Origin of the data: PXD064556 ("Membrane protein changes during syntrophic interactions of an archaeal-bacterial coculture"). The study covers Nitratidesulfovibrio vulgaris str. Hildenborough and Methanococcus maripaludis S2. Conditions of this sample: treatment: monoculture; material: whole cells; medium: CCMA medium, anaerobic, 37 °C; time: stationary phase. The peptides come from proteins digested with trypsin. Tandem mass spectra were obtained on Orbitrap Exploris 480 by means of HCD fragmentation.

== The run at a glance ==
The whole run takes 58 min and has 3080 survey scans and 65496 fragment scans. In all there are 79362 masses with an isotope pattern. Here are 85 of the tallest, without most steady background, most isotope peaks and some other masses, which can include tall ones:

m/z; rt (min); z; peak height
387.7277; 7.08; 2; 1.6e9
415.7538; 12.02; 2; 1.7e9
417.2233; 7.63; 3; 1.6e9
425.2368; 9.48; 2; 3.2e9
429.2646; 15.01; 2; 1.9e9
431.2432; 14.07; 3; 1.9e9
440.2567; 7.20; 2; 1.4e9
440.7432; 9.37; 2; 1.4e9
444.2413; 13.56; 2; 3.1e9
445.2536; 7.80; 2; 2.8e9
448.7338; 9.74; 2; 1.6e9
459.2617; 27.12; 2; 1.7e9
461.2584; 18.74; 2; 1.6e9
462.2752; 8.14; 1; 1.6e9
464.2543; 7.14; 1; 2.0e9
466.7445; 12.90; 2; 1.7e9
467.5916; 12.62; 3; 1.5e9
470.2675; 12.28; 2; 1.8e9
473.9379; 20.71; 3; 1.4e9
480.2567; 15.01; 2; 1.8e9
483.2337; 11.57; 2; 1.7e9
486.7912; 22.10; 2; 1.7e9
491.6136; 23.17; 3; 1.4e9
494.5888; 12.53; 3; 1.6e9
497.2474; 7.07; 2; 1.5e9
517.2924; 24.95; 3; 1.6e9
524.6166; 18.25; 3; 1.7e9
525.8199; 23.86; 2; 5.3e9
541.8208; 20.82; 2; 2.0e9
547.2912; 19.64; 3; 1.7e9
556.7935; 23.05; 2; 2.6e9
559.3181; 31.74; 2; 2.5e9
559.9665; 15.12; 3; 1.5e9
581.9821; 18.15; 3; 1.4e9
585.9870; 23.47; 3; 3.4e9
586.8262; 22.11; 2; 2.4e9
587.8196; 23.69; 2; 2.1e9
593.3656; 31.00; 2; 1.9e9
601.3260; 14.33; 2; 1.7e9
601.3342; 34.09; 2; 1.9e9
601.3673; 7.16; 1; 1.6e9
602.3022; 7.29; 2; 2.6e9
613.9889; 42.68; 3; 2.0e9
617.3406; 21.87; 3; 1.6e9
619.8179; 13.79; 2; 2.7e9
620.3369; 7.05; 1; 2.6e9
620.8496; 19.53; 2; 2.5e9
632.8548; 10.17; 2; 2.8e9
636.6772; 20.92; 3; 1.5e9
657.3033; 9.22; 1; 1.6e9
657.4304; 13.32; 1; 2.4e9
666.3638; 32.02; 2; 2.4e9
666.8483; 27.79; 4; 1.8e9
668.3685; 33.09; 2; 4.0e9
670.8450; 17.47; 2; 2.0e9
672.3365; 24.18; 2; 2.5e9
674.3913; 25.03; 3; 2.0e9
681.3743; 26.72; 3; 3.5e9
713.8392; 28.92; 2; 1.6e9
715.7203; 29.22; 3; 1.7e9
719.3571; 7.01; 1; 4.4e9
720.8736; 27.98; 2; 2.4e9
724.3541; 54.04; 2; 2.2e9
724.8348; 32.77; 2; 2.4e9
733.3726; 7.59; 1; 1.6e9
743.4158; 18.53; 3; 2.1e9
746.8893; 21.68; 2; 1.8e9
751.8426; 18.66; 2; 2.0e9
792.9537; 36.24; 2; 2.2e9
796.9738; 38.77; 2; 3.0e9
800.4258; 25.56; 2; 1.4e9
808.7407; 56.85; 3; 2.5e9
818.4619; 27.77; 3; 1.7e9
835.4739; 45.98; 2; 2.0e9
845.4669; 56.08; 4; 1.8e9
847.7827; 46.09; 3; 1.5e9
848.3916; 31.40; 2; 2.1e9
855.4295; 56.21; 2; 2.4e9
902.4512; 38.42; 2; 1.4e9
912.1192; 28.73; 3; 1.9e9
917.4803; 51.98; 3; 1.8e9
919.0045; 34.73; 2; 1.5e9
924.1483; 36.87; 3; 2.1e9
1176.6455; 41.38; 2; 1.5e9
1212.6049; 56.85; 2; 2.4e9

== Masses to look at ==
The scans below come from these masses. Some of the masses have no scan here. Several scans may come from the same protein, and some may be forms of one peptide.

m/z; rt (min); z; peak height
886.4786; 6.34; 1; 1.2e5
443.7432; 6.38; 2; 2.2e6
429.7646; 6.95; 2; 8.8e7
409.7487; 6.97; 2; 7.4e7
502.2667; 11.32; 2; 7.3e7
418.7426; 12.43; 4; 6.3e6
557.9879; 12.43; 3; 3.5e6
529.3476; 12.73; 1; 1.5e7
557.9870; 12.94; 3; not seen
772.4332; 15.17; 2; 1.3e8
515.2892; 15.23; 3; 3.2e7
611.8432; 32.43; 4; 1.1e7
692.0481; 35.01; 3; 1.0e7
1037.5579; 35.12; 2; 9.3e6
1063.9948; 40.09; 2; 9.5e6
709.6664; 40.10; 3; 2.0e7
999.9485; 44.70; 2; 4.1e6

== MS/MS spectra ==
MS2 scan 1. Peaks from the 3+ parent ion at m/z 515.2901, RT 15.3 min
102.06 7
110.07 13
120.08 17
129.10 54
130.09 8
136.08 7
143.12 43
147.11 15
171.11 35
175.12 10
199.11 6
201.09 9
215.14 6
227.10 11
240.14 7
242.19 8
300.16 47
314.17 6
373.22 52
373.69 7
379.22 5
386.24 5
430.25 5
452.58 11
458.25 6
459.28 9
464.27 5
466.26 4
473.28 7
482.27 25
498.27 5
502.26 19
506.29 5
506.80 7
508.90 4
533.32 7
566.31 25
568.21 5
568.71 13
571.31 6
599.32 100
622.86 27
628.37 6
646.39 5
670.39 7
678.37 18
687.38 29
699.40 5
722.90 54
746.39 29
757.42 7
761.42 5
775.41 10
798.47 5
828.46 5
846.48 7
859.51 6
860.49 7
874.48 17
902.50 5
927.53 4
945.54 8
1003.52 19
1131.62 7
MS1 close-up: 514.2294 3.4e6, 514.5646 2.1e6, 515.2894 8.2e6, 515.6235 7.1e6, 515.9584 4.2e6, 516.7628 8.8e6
Peak assignments: 175.12 is y1 | 373.22 is y3 | 502.26 is y4 | 599.32 is y5 | 746.39 is y6 | 373.69 is y6++ | 874.48 is y7 | 1003.52 is y8 | 1131.62 is y9 | 566.31 is y9++ | 622.86 is y10++ | 687.38 is y11++ | 722.90 is y12++ | 482.27 is y12+++ | 171.11 is b2 | 300.16 is b3 | 798.47 is b7 | 945.54 is b8 | 473.28 is b8++ | 678.37 is y11-H2O++ | 927.53 is b8-H2O | 464.27 is b8-H2O++ | 143.12 is a2 | 199.11 is PT internal | 201.09 is AE internal | 227.10 is PE internal | 242.19 is IK internal | 314.17 is AEI internal | 386.24 is KEK internal | 102.06 is immonium E | 120.08 is immonium F
Ranked matches: {"VAEIKEKFPEPTR": "99%"}
Protein: RNA 2'-O-methyl modification protein (NOP5/NOP56) (MMP0596, Q6LZM8)

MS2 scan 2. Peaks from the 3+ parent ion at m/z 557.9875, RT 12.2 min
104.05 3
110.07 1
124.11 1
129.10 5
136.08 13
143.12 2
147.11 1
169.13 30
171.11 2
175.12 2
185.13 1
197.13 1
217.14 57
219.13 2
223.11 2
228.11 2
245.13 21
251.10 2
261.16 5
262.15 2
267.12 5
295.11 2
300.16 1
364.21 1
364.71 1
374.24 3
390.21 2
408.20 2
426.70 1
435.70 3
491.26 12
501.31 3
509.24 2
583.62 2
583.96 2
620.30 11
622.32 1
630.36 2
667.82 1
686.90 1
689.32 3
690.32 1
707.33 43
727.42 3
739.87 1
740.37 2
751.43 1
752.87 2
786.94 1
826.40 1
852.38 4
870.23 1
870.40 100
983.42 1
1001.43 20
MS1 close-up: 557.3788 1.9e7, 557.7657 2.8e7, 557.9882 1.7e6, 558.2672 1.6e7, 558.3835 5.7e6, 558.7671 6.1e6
Relative to scan 1, the neutral mass is about 128.09 Da heavier. Shared peaks include scan 1's b2 and b3. Moved by the same mass, divided by the ion's charge: that scan's y3 to 501.31 (y4 here), y4 to 630.36 (y5 here), y5 to 727.42 (y6 here), y10++ to 686.90 (y11++ here), y11++ to 751.43 (y12++ here).
Peak assignments: 147.11 is y1 | 501.31 is y4 | 630.36 is y5 | 727.42 is y6 | 364.21 is y6++ | 686.90 is y11++ | 751.43 is y12++ | 786.94 is y13++ | 171.11 is b2 | 300.16 is b3 | 129.10 is y1-H2O | 143.12 is a2
Ranked matches: {"VAEIKEKFPEPTRK": "90%"}
Protein: RNA 2'-O-methyl modification protein (NOP5/NOP56) (MMP0596, Q6LZM8)
Probably co-isolated: IMYSETQSR/2 at m/z 557.77, with 175.12 is y1 | 245.13 is b2 | 262.15 is y2 | 390.21 is y3 | 408.20 is b3 | 491.26 is y4 | 620.30 is y5 | 707.33 is y6 | 870.40 is y7 | 1001.43 is y8

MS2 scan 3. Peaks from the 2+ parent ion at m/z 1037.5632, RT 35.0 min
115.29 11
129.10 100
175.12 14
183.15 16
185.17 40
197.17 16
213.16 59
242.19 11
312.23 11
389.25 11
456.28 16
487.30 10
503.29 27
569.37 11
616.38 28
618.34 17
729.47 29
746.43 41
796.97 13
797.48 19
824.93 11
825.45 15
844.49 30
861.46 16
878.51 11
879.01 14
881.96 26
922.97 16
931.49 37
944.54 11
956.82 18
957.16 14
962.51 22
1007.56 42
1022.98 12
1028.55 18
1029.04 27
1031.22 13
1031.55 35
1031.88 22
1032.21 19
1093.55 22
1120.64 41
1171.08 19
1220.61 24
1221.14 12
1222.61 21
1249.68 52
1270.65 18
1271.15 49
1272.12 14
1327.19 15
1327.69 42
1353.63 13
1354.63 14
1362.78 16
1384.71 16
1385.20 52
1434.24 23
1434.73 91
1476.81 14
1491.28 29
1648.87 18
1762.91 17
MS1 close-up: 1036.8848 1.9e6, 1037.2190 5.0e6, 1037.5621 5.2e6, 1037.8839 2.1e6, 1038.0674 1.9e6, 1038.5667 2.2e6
Peak assignments: 389.25 is y3 | 503.29 is y4 | 616.38 is y5 | 729.47 is y6 | 844.49 is y7 | 1007.56 is y8 | 1120.64 is y9 | 1249.68 is y10 | 1362.78 is y11 | 1476.81 is y12 | 1648.87 is y14 | 824.93 is y14++ | 1762.91 is y15 | 881.96 is y15++ | 931.49 is y16++ | 213.16 is b2 | 312.23 is b3 | 825.45 is b8 | 129.10 is y1-H2O | 922.97 is y16-NH3++ | 185.17 is a2 | 1028.55 is prec-H2O++ | 1029.04 is prec-NH3++
Ranked matches: {"IVVNGDNLELYDILNNKK": "99%"}
Protein: RNA-binding protein (MMP0978, Q6LYL3)
Probably co-isolated: KIVDLTVLRPESLQYMEMTDKMAIQR/3 at m/z 1036.89, with 175.12 is y1 | 242.19 is b2 | 456.28 is b4 | 618.34 is y5 | 746.43 is y6 | 962.51 is y8 | 1093.55 is y9 | 1353.63 is y11

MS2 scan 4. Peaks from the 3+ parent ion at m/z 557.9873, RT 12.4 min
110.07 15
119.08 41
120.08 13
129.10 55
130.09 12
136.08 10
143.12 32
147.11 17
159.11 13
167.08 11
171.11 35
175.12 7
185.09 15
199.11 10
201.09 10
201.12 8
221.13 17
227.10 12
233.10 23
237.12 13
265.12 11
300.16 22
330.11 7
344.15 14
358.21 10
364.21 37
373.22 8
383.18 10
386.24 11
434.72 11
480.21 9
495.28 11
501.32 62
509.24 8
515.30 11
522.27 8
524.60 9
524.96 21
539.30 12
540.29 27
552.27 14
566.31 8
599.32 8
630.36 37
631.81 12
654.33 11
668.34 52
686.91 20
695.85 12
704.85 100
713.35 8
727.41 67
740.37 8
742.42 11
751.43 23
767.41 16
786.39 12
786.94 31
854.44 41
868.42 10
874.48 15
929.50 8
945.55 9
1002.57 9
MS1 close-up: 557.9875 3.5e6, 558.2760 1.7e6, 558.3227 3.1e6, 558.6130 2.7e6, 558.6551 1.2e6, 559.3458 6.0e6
Same precursor as scan 2 and at about the same time. Shared peaks include scan 2's y1, y4, y5, y6, y6++, y11++, y12++ and y13++.
Peak assignments: 147.11 is y1 | 501.32 is y4 | 630.36 is y5 | 727.41 is y6 | 364.21 is y6++ | 874.48 is y7 | 566.31 is y9++ | 686.91 is y11++ | 751.43 is y12++ | 786.94 is y13++ | 524.96 is y13+++ | 171.11 is b2 | 300.16 is b3 | 945.55 is b8 | 129.10 is y1-H2O | 130.09 is y1-NH3 | 742.42 is y12-H2O++ | 143.12 is a2 | 386.24 is KEK internal | 120.08 is immonium F
Ranked matches: {"VAEIKEKFPEPTRK": "99%"}
Protein: RNA 2'-O-methyl modification protein (NOP5/NOP56) (MMP0596, Q6LZM8)

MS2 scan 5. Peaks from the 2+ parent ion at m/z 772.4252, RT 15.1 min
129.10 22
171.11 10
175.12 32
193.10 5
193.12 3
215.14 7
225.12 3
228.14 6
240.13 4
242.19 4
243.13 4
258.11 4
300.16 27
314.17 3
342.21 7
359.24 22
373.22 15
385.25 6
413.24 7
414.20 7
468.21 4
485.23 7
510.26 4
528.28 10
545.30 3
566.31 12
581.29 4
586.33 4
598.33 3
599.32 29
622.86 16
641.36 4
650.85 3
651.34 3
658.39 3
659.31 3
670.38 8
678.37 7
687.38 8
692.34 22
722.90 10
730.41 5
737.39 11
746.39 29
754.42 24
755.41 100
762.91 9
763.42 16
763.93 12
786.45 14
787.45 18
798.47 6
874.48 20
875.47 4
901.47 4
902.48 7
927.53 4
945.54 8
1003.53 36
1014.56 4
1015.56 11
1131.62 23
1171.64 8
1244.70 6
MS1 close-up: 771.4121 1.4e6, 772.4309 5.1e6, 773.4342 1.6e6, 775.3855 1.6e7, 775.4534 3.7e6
The same neutral mass as scan 1, at another charge and at about the same time. The peaks in common include scan 1's y6, y7, y8, y9, y9++, y10++, y11++ and y12++.
Peak assignments: 175.12 is y1 | 373.22 is y3 | 599.32 is y5 | 746.39 is y6 | 874.48 is y7 | 1003.53 is y8 | 1131.62 is y9 | 566.31 is y9++ | 1244.70 is y10 | 622.86 is y10++ | 687.38 is y11++ | 722.90 is y12++ | 171.11 is b2 | 300.16 is b3 | 413.24 is b4 | 670.38 is b6 | 798.47 is b7 | 945.54 is b8 | 1171.64 is b10 | 485.23 is y4-NH3 | 678.37 is y11-H2O++ | 927.53 is b8-H2O | 385.25 is a4 | 763.42 is prec-H2O++ | 215.14 is EI-CO internal | 225.12 is EI-H2O internal | 242.19 is IK internal | 243.13 is EI internal | 314.17 is AEI internal
Ranked matches: {"VAEIKEKFPEPTR": "90%"}
Protein: RNA 2'-O-methyl modification protein (NOP5/NOP56) (MMP0596, Q6LZM8)

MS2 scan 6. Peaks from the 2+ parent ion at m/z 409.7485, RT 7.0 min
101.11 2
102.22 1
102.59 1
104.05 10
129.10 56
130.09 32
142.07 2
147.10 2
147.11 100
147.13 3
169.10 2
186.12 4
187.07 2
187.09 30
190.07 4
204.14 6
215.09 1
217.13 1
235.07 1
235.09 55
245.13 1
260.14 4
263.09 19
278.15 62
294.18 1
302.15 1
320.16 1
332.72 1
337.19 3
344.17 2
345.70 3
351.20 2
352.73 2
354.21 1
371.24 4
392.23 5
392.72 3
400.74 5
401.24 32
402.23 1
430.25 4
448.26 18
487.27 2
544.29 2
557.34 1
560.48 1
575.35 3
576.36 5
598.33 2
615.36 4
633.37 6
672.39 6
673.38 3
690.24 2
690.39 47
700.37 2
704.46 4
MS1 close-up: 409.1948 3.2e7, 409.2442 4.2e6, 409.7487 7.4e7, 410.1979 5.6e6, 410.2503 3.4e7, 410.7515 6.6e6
Peak assignments: 147.11 is y1 | 204.14 is y2 | 351.20 is y3 | 448.26 is y4 | 633.37 is y6 | 690.39 is y7 | 345.70 is y7++ | 186.12 is b2 | 371.24 is b4 | 615.36 is b6 | 672.39 is b7 | 129.10 is y1-H2O | 130.09 is y1-NH3 | 430.25 is y4-H2O | 337.19 is y7-NH3++ | 169.10 is b2-NH3 | 101.11 is a1 | 400.74 is prec-H2O++ | 401.24 is prec-NH3++ | 302.15 is PFG internal
Ranked matches: {"KGGKPFGK": "99%"}
Protein: RNA 2'-O-methyl modification protein (NOP5/NOP56) (MMP0596, Q6LZM8)

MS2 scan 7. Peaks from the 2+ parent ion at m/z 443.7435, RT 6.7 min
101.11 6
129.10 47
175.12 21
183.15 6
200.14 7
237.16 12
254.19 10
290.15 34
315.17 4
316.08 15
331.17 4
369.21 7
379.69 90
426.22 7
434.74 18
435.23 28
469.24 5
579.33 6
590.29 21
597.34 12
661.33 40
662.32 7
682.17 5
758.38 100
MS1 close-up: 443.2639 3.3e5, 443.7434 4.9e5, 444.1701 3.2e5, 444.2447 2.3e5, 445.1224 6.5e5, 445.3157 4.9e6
Peak assignments: 175.12 is y1 | 290.15 is y2 | 590.29 is y5 | 661.33 is y6 | 331.17 is y6++ | 758.38 is y7 | 379.69 is y7++ | 597.34 is b6 | 579.33 is b6-H2O | 101.11 is a1 | 434.74 is prec-H2O++ | 435.23 is prec-NH3++ | 469.24 is PAGKD internal
Ranked matches: {"KPAGKDDR": "99%"}
Protein: RNA 2'-O-methyl modification protein (NOP5/NOP56) (MMP0596, Q6LZM8)

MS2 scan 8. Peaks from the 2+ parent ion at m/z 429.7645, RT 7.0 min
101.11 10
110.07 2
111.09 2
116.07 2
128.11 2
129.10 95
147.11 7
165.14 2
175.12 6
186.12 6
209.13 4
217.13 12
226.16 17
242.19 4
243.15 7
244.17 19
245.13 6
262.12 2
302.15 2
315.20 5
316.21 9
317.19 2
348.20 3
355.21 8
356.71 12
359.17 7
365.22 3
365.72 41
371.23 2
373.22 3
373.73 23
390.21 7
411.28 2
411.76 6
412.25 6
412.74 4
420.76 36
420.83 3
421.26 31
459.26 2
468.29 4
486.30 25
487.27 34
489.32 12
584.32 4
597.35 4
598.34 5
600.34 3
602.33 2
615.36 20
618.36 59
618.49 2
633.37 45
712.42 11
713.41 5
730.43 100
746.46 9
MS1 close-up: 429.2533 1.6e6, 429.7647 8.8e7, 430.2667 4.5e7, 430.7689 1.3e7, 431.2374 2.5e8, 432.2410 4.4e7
Peak assignments: 147.11 is y1 | 244.17 is y2 | 486.30 is y5 | 633.37 is y6 | 317.19 is y6++ | 730.43 is y7 | 365.72 is y7++ | 226.16 is b2 | 373.22 is b3 | 487.27 is b5 | 615.36 is b6 | 712.42 is b7 | 356.71 is b7++ | 129.10 is y1-H2O | 209.13 is b2-NH3 | 355.21 is b3-H2O | 597.35 is b6-H2O | 598.34 is b6-NH3 | 348.20 is b7-NH3++ | 101.11 is a1 | 420.76 is prec-H2O++ | 421.26 is prec-NH3++ | 186.12 is GK internal | 217.13 is PF-CO internal | 243.15 is GGK internal | 245.13 is PF internal | 262.12 is FGG internal | 359.17 is PFGG internal | 390.21 is FGGK internal | 584.32 is PFGGKP internal
Ranked matches: {"KPFGGKPK": "99%"}
Protein: RNA 2'-O-methyl modification protein (NOP5/NOP56) (MMP0596, Q6LZM8)

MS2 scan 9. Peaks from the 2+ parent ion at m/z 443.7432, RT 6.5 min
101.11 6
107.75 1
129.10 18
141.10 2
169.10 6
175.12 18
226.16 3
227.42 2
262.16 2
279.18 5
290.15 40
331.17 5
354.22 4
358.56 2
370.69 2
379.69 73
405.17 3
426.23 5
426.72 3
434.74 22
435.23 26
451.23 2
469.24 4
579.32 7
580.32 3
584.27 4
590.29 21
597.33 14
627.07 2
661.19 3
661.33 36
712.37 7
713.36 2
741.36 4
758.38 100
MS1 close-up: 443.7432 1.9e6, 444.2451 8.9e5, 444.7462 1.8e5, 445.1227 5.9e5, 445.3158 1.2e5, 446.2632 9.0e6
Same precursor as scan 7 and at about the same time. Shared peaks include that scan's b6, y1, y2, y5, y6, y6++, y7 and y7++.
Peak assignments: 175.12 is y1 | 290.15 is y2 | 405.17 is y3 | 590.29 is y5 | 661.33 is y6 | 331.17 is y6++ | 758.38 is y7 | 379.69 is y7++ | 226.16 is b2 | 354.22 is b4 | 597.33 is b6 | 712.37 is b7 | 741.36 is y7-NH3 | 370.69 is y7-H2O++ | 279.18 is b3-H2O | 169.10 is b4-NH3++ | 579.32 is b6-H2O | 101.11 is a1 | 434.74 is prec-H2O++ | 435.23 is prec-NH3++ | 469.24 is PAGKD internal | 584.27 is PAGKDD internal
Ranked matches: {"KPAGKDDR": "99%"}
Protein: RNA 2'-O-methyl modification protein (NOP5/NOP56) (MMP0596, Q6LZM8)

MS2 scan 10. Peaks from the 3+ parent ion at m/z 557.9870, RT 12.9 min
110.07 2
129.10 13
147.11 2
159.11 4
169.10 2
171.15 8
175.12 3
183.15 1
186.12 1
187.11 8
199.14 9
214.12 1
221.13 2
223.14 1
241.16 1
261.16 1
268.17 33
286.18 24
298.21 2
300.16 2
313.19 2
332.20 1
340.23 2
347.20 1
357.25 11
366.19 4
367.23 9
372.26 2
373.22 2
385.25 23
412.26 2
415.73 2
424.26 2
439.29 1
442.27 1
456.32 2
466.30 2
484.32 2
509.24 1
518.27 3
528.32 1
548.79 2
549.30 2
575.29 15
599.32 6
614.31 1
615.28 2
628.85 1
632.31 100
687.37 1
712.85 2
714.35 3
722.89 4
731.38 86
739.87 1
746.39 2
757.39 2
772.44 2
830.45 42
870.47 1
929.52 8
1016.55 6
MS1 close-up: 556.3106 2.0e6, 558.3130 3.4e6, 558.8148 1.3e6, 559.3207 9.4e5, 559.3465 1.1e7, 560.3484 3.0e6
Against scan 1, the neutral mass is about 128.09 Da heavier. The peaks in common include scan 1's y1, y3, y5, y6, y11++ and y12++.
Peak assignments: 175.12 is y1 | 373.22 is y3 | 599.32 is y5 | 300.16 is y5++ | 746.39 is y6 | 687.37 is y11++ | 722.89 is y12++ | 772.44 is y13++ | 528.32 is b9-H2O++
Ranked matches: {"KVAEIKEKFPEPTR": "90%"}
Protein: RNA 2'-O-methyl modification protein (NOP5/NOP56) (MMP0596, Q6LZM8)
Probably co-isolated: VSVVVGGGNTAR/2 at m/z 558.31, with 187.11 is b2 | 286.18 is b3 | 385.25 is b4 | 484.32 is b5 | 518.27 is y5 | 575.29 is y6 | 632.31 is y7 | 731.38 is y8 | 830.45 is y9 | 870.47 is b10 | 929.52 is y10 | 1016.55 is y11

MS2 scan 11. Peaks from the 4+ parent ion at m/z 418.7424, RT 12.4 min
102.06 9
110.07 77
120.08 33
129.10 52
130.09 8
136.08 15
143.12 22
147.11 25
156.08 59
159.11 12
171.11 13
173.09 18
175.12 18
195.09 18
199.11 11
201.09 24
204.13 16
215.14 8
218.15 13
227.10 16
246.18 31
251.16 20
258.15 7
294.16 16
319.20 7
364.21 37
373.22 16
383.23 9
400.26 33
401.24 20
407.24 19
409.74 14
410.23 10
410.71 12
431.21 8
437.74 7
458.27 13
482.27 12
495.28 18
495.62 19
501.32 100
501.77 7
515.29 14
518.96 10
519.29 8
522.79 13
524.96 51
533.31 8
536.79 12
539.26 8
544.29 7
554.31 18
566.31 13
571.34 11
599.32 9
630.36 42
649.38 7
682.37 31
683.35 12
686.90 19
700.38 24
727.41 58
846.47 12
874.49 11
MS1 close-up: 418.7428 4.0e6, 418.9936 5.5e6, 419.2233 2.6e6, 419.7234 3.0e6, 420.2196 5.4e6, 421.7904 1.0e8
Same neutral mass as scan 2, at another charge and at about the same time. Shared peaks include scan 2's b2, y1, y4, y5, y6, y6++ and y11++.
Peak assignments: 147.11 is y1 | 501.32 is y4 | 251.16 is y4++ | 630.36 is y5 | 727.41 is y6 | 364.21 is y6++ | 437.74 is y7++ | 566.31 is y9++ | 686.90 is y11++ | 458.27 is y11+++ | 524.96 is y13+++ | 171.11 is b2 | 129.10 is y1-H2O | 130.09 is y1-NH3 | 143.12 is a2 | 373.22 is KFP internal | 533.31 is KEKF internal | 102.06 is immonium E | 120.08 is immonium F
Ranked matches: {"VAEIKEKFPEPTRK": "99%"}
Protein: RNA 2'-O-methyl modification protein (NOP5/NOP56) (MMP0596, Q6LZM8)

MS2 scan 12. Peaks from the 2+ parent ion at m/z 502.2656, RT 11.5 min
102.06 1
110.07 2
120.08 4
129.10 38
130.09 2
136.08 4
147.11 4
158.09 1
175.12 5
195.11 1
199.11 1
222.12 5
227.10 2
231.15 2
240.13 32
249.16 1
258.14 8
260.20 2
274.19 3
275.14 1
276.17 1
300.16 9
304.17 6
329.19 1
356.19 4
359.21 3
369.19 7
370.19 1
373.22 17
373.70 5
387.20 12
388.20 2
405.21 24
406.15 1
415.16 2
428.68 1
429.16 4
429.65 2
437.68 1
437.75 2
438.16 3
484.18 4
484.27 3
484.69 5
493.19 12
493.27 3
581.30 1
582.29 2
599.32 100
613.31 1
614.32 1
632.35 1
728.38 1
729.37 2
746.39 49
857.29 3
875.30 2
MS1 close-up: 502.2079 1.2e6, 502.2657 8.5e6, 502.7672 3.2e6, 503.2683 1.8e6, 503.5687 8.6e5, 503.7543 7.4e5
Relative to scan 5, this peptide measures about 540.32 Da lighter. Recurring here: that scan's y1, y3, y5 and y6. Moved by the same mass: that scan's b8 to 405.21 (b3 here).
Peak assignments: 175.12 is y1 | 276.17 is y2 | 373.22 is y3 | 599.32 is y5 | 300.16 is y5++ | 746.39 is y6 | 373.70 is y6++ | 437.75 is y7++ | 258.14 is b2 | 405.21 is b3 | 158.09 is y1-NH3 | 356.19 is y3-NH3 | 581.30 is y5-H2O | 582.29 is y5-NH3 | 729.37 is y6-NH3 | 240.13 is b2-H2O | 387.20 is b3-H2O | 102.06 is a1 | 199.11 is PT internal | 227.10 is PE internal | 120.08 is immonium F
Ranked matches: {"EKFPEPTR": "99%"}
Protein: RNA 2'-O-methyl modification protein (NOP5/NOP56) (MMP0596, Q6LZM8)

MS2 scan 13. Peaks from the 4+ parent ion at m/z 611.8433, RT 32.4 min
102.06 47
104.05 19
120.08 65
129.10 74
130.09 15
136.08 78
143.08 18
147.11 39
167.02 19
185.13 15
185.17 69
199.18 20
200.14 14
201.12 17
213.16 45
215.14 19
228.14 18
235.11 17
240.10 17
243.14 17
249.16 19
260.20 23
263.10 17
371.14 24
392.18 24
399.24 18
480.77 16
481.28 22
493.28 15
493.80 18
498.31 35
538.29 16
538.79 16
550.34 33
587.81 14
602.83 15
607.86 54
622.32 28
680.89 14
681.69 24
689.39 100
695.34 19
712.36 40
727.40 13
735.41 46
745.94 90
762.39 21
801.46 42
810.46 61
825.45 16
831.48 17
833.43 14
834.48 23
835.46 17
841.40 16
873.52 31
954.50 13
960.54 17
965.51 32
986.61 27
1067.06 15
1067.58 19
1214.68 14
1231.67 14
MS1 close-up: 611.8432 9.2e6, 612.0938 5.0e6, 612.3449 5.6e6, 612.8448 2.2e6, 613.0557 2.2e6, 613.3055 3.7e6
Relative to scan 3, this peptide measures about 370.23 Da heavier. Recurring here: scan 3's b2 and b8. Shifted by that mass, divided by the ion's charge: that scan's y4 to 873.52 (y7 here), y5 to 986.61 (y8 here), y15++ to 1067.06 (y18++ here).
Peak assignments: 147.11 is y1 | 260.20 is y2 | 873.52 is y7 | 986.61 is y8 | 493.80 is y8++ | 550.34 is y9++ | 607.86 is y10++ | 689.39 is y11++ | 745.94 is y12++ | 810.46 is y13++ | 1067.06 is y18++ | 213.16 is b2 | 712.36 is b7 | 825.45 is b8 | 954.50 is b9 | 1067.58 is b10 | 129.10 is y1-H2O | 130.09 is y1-NH3 | 680.89 is y11-NH3++ | 801.46 is y13-H2O++ | 695.34 is b7-NH3 | 185.17 is a2 | 200.14 is NL-CO internal | 215.14 is LE-CO internal | 228.14 is NL internal | 243.14 is LE internal | 392.18 is LYD internal | 102.06 is immonium E | 136.08 is immonium Y
Ranked matches: {"IVVNGDNLELYDILNNKKEIK": "99%"}
Protein: RNA-binding protein (MMP0978, Q6LYL3)

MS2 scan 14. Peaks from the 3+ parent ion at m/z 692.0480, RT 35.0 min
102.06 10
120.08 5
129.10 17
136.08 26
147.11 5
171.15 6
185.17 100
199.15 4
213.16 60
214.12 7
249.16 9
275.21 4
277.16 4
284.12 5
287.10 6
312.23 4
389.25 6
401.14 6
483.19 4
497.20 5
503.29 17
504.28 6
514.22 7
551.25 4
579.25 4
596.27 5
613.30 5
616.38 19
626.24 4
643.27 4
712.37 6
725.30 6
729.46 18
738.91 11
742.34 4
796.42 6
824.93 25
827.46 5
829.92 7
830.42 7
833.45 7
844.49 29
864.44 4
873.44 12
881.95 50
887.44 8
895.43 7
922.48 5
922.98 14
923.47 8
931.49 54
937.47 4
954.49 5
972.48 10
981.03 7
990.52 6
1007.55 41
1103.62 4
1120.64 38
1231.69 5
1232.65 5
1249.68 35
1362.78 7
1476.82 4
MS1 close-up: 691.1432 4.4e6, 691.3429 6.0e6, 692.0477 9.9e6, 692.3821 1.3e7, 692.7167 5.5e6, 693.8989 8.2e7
The same neutral mass as scan 3, in a different charge state and at about the same time. The peaks in common include that scan's y8, y9, y10, y11, y12, y14++, y15++ and y16++.
Peak assignments: 147.11 is y1 | 275.21 is y2 | 389.25 is y3 | 503.29 is y4 | 616.38 is y5 | 729.46 is y6 | 844.49 is y7 | 1007.55 is y8 | 504.28 is y8++ | 1120.64 is y9 | 1249.68 is y10 | 1362.78 is y11 | 1476.82 is y12 | 738.91 is y12++ | 796.42 is y13++ | 824.93 is y14++ | 881.95 is y15++ | 931.49 is y16++ | 981.03 is y17++ | 213.16 is b2 | 312.23 is b3 | 712.37 is b7 | 954.49 is b9 | 129.10 is y1-H2O | 827.46 is y7-NH3 | 990.52 is y8-NH3 | 1103.62 is y9-NH3 | 1232.65 is y10-NH3 | 873.44 is y15-NH3++ | 922.48 is y16-H2O++ | 922.98 is y16-NH3++ | 937.47 is b9-NH3 | 185.17 is a2 | 171.15 is VV-CO internal | 199.15 is VV internal | 214.12 is VN internal | 249.16 is LY-CO internal | 277.16 is LY internal | 287.10 is NGD internal | 401.14 is NGDN internal | 102.06 is immonium E | 136.08 is immonium Y
Ranked matches: {"IVVNGDNLELYDILNNKK": "99%"}
Protein: RNA-binding protein (MMP0978, Q6LYL3)

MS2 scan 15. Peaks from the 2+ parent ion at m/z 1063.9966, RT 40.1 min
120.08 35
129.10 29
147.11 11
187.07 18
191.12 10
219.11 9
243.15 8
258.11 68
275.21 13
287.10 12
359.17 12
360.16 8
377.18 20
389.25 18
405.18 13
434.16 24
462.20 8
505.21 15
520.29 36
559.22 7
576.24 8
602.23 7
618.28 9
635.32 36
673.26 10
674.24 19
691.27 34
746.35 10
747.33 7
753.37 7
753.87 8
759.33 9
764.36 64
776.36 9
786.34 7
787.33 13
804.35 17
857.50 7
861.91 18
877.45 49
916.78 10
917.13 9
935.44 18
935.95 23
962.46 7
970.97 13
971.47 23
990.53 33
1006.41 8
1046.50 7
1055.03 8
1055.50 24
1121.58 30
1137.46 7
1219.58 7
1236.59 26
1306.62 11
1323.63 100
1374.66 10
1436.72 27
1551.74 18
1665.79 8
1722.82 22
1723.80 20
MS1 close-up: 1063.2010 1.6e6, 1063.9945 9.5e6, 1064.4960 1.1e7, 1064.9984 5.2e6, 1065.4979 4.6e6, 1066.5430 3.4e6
Peak assignments: 147.11 is y1 | 275.21 is y2 | 389.25 is y3 | 520.29 is y4 | 635.32 is y5 | 764.36 is y6 | 877.45 is y7 | 990.53 is y8 | 1121.58 is y9 | 1236.59 is y10 | 1323.63 is y11 | 1436.72 is y12 | 1551.74 is y13 | 1665.79 is y14 | 1722.82 is y15 | 861.91 is y15++ | 935.44 is y16++ | 970.97 is y17++ | 187.07 is b2 | 258.11 is b3 | 405.18 is b4 | 462.20 is b5 | 576.24 is b6 | 691.27 is b7 | 804.35 is b8 | 1006.41 is b10 | 1137.46 is b11 | 129.10 is y1-H2O | 746.35 is y6-H2O | 747.33 is y6-NH3 | 1219.58 is y10-NH3 | 1306.62 is y11-NH3 | 962.46 is y17-NH3++ | 559.22 is b6-NH3 | 673.26 is b7-H2O | 674.24 is b7-NH3 | 786.34 is b8-H2O | 787.33 is b8-NH3 | 377.18 is a4 | 776.36 is a8 | 191.12 is AF-CO internal | 219.11 is AF internal | 243.15 is NK internal | 287.10 is GND internal | 360.16 is DML internal | 434.16 is FGND internal | 120.08 is immonium F | 935.95 is y16++ iso1 | 971.47 is y17++ iso1
Ranked matches: {"ADAFGNDISDMLIEDMNKK": "99%"}
Protein: RNA 2'-O-methyl modification protein (NOP5/NOP56) (MMP0596, Q6LZM8)

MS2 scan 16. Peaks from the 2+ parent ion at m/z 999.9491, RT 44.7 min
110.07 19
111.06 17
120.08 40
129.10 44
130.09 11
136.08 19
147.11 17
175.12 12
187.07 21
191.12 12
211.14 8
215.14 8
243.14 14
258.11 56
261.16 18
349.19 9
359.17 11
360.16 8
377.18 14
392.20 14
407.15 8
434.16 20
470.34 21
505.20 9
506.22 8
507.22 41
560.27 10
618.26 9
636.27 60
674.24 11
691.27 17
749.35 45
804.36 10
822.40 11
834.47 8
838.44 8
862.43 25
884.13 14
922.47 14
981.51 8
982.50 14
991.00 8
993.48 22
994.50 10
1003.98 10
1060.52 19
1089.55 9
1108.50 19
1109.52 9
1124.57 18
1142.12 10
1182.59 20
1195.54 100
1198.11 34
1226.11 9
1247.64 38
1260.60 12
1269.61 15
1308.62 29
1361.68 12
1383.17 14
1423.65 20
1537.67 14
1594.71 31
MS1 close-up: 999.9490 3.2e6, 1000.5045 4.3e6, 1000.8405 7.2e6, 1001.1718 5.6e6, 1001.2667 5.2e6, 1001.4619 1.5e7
Compared with scan 15, the neutral mass is about 128.09 Da lighter. Shared peaks include scan 15's b2, b3, b7, b8 and y1. Shifted by that mass: scan 15's y3 to 261.16 (y2 here), y4 to 392.20 (y3 here), y5 to 507.22 (y4 here), y6 to 636.27 (y5 here), y7 to 749.35 (y6 here).
Peak assignments: 147.11 is y1 | 261.16 is y2 | 392.20 is y3 | 507.22 is y4 | 636.27 is y5 | 749.35 is y6 | 862.43 is y7 | 993.48 is y8 | 1108.50 is y9 | 1195.54 is y10 | 1308.62 is y11 | 1423.65 is y12 | 1594.71 is y14 | 187.07 is b2 | 258.11 is b3 | 691.27 is b7 | 804.36 is b8 | 129.10 is y1-H2O | 130.09 is y1-NH3 | 618.26 is y5-H2O | 674.24 is b7-NH3 | 215.14 is IE-CO internal | 243.14 is IE internal | 360.16 is DML internal | 434.16 is FGND internal | 120.08 is immonium F
Ranked matches: {"ADAFGNDISDMLIEDMNK": "99%"}
Protein: RNA 2'-O-methyl modification protein (NOP5/NOP56) (MMP0596, Q6LZM8)
Probably co-isolated: AYDGVVFKLEEHIERLYDSADSIAMK/3 at m/z 1000.50, with 349.19 is y3 | 407.15 is b4 | 506.22 is b5 | 822.40 is y8

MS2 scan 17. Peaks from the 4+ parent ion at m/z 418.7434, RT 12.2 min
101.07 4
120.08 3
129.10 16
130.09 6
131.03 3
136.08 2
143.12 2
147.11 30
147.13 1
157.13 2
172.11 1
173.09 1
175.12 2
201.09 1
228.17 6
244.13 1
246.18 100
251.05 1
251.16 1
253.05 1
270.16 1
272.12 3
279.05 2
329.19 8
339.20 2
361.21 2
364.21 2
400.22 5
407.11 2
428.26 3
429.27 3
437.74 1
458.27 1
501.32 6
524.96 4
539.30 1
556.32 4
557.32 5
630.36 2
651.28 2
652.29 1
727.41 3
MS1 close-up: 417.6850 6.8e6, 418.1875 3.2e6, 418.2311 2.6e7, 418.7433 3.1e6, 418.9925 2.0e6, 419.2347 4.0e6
The same neutral mass as scan 2, in a different charge state and at about the same time. Shared peaks include that scan's y1, y4, y5, y6 and y6++.
Peak assignments: 147.11 is y1 | 501.32 is y4 | 251.16 is y4++ | 630.36 is y5 | 727.41 is y6 | 364.21 is y6++ | 437.74 is y7++ | 458.27 is y11+++ | 524.96 is y13+++ | 129.10 is y1-H2O | 130.09 is y1-NH3 | 143.12 is a2 | 120.08 is immonium F
Ranked matches: {"VAEIKEKFPEPTRK": "99%"}
Protein: RNA 2'-O-methyl modification protein (NOP5/NOP56) (MMP0596, Q6LZM8)

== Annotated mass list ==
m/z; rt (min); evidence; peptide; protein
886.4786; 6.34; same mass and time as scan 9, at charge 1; KPAGKDDR; RNA 2'-O-methyl modification protein (NOP5/NOP56) (Q6LZM8)
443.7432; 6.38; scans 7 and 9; KPAGKDDR; RNA 2'-O-methyl modification protein (NOP5/NOP56) (Q6LZM8)
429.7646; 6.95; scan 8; KPFGGKPK; RNA 2'-O-methyl modification protein (NOP5/NOP56) (Q6LZM8)
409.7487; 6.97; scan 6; KGGKPFGK; RNA 2'-O-methyl modification protein (NOP5/NOP56) (Q6LZM8)
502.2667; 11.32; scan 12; EKFPEPTR; RNA 2'-O-methyl modification protein (NOP5/NOP56) (Q6LZM8)
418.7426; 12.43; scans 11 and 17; VAEIKEKFPEPTRK; RNA 2'-O-methyl modification protein (NOP5/NOP56) (Q6LZM8)
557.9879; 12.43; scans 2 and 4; VAEIKEKFPEPTRK; RNA 2'-O-methyl modification protein (NOP5/NOP56) (Q6LZM8)
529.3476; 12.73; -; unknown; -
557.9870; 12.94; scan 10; KVAEIKEKFPEPTR; RNA 2'-O-methyl modification protein (NOP5/NOP56) (Q6LZM8)
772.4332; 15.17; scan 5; VAEIKEKFPEPTR; RNA 2'-O-methyl modification protein (NOP5/NOP56) (Q6LZM8)
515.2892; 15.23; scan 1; VAEIKEKFPEPTR; RNA 2'-O-methyl modification protein (NOP5/NOP56) (Q6LZM8)
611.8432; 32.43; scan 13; IVVNGDNLELYDILNNKKEIK; RNA-binding protein (Q6LYL3)
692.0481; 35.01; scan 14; IVVNGDNLELYDILNNKK; RNA-binding protein (Q6LYL3)
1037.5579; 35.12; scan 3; IVVNGDNLELYDILNNKK; RNA-binding protein (Q6LYL3)
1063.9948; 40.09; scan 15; ADAFGNDISDMLIEDMNKK; RNA 2'-O-methyl modification protein (NOP5/NOP56) (Q6LZM8)
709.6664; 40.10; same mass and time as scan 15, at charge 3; ADAFGNDISDMLIEDMNKK; RNA 2'-O-methyl modification protein (NOP5/NOP56) (Q6LZM8)
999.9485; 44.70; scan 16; ADAFGNDISDMLIEDMNK; RNA 2'-O-methyl modification protein (NOP5/NOP56) (Q6LZM8)

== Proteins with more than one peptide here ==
- Scans 1, 2, 4, 5, 6, 7, 8, 9, 10, 11, 12, 15, 16 and 17: 9 peptides of RNA 2'-O-methyl modification protein (NOP5/NOP56) (MMP0596, Q6LZM8). These scans cover residues 340-372, 409-424 and 433-440 of its 476 residues.
- Scans 3, 13 and 14: 2 peptides of RNA-binding protein (MMP0978, Q6LYL3). These scans cover residues 21-41 of its 59 residues.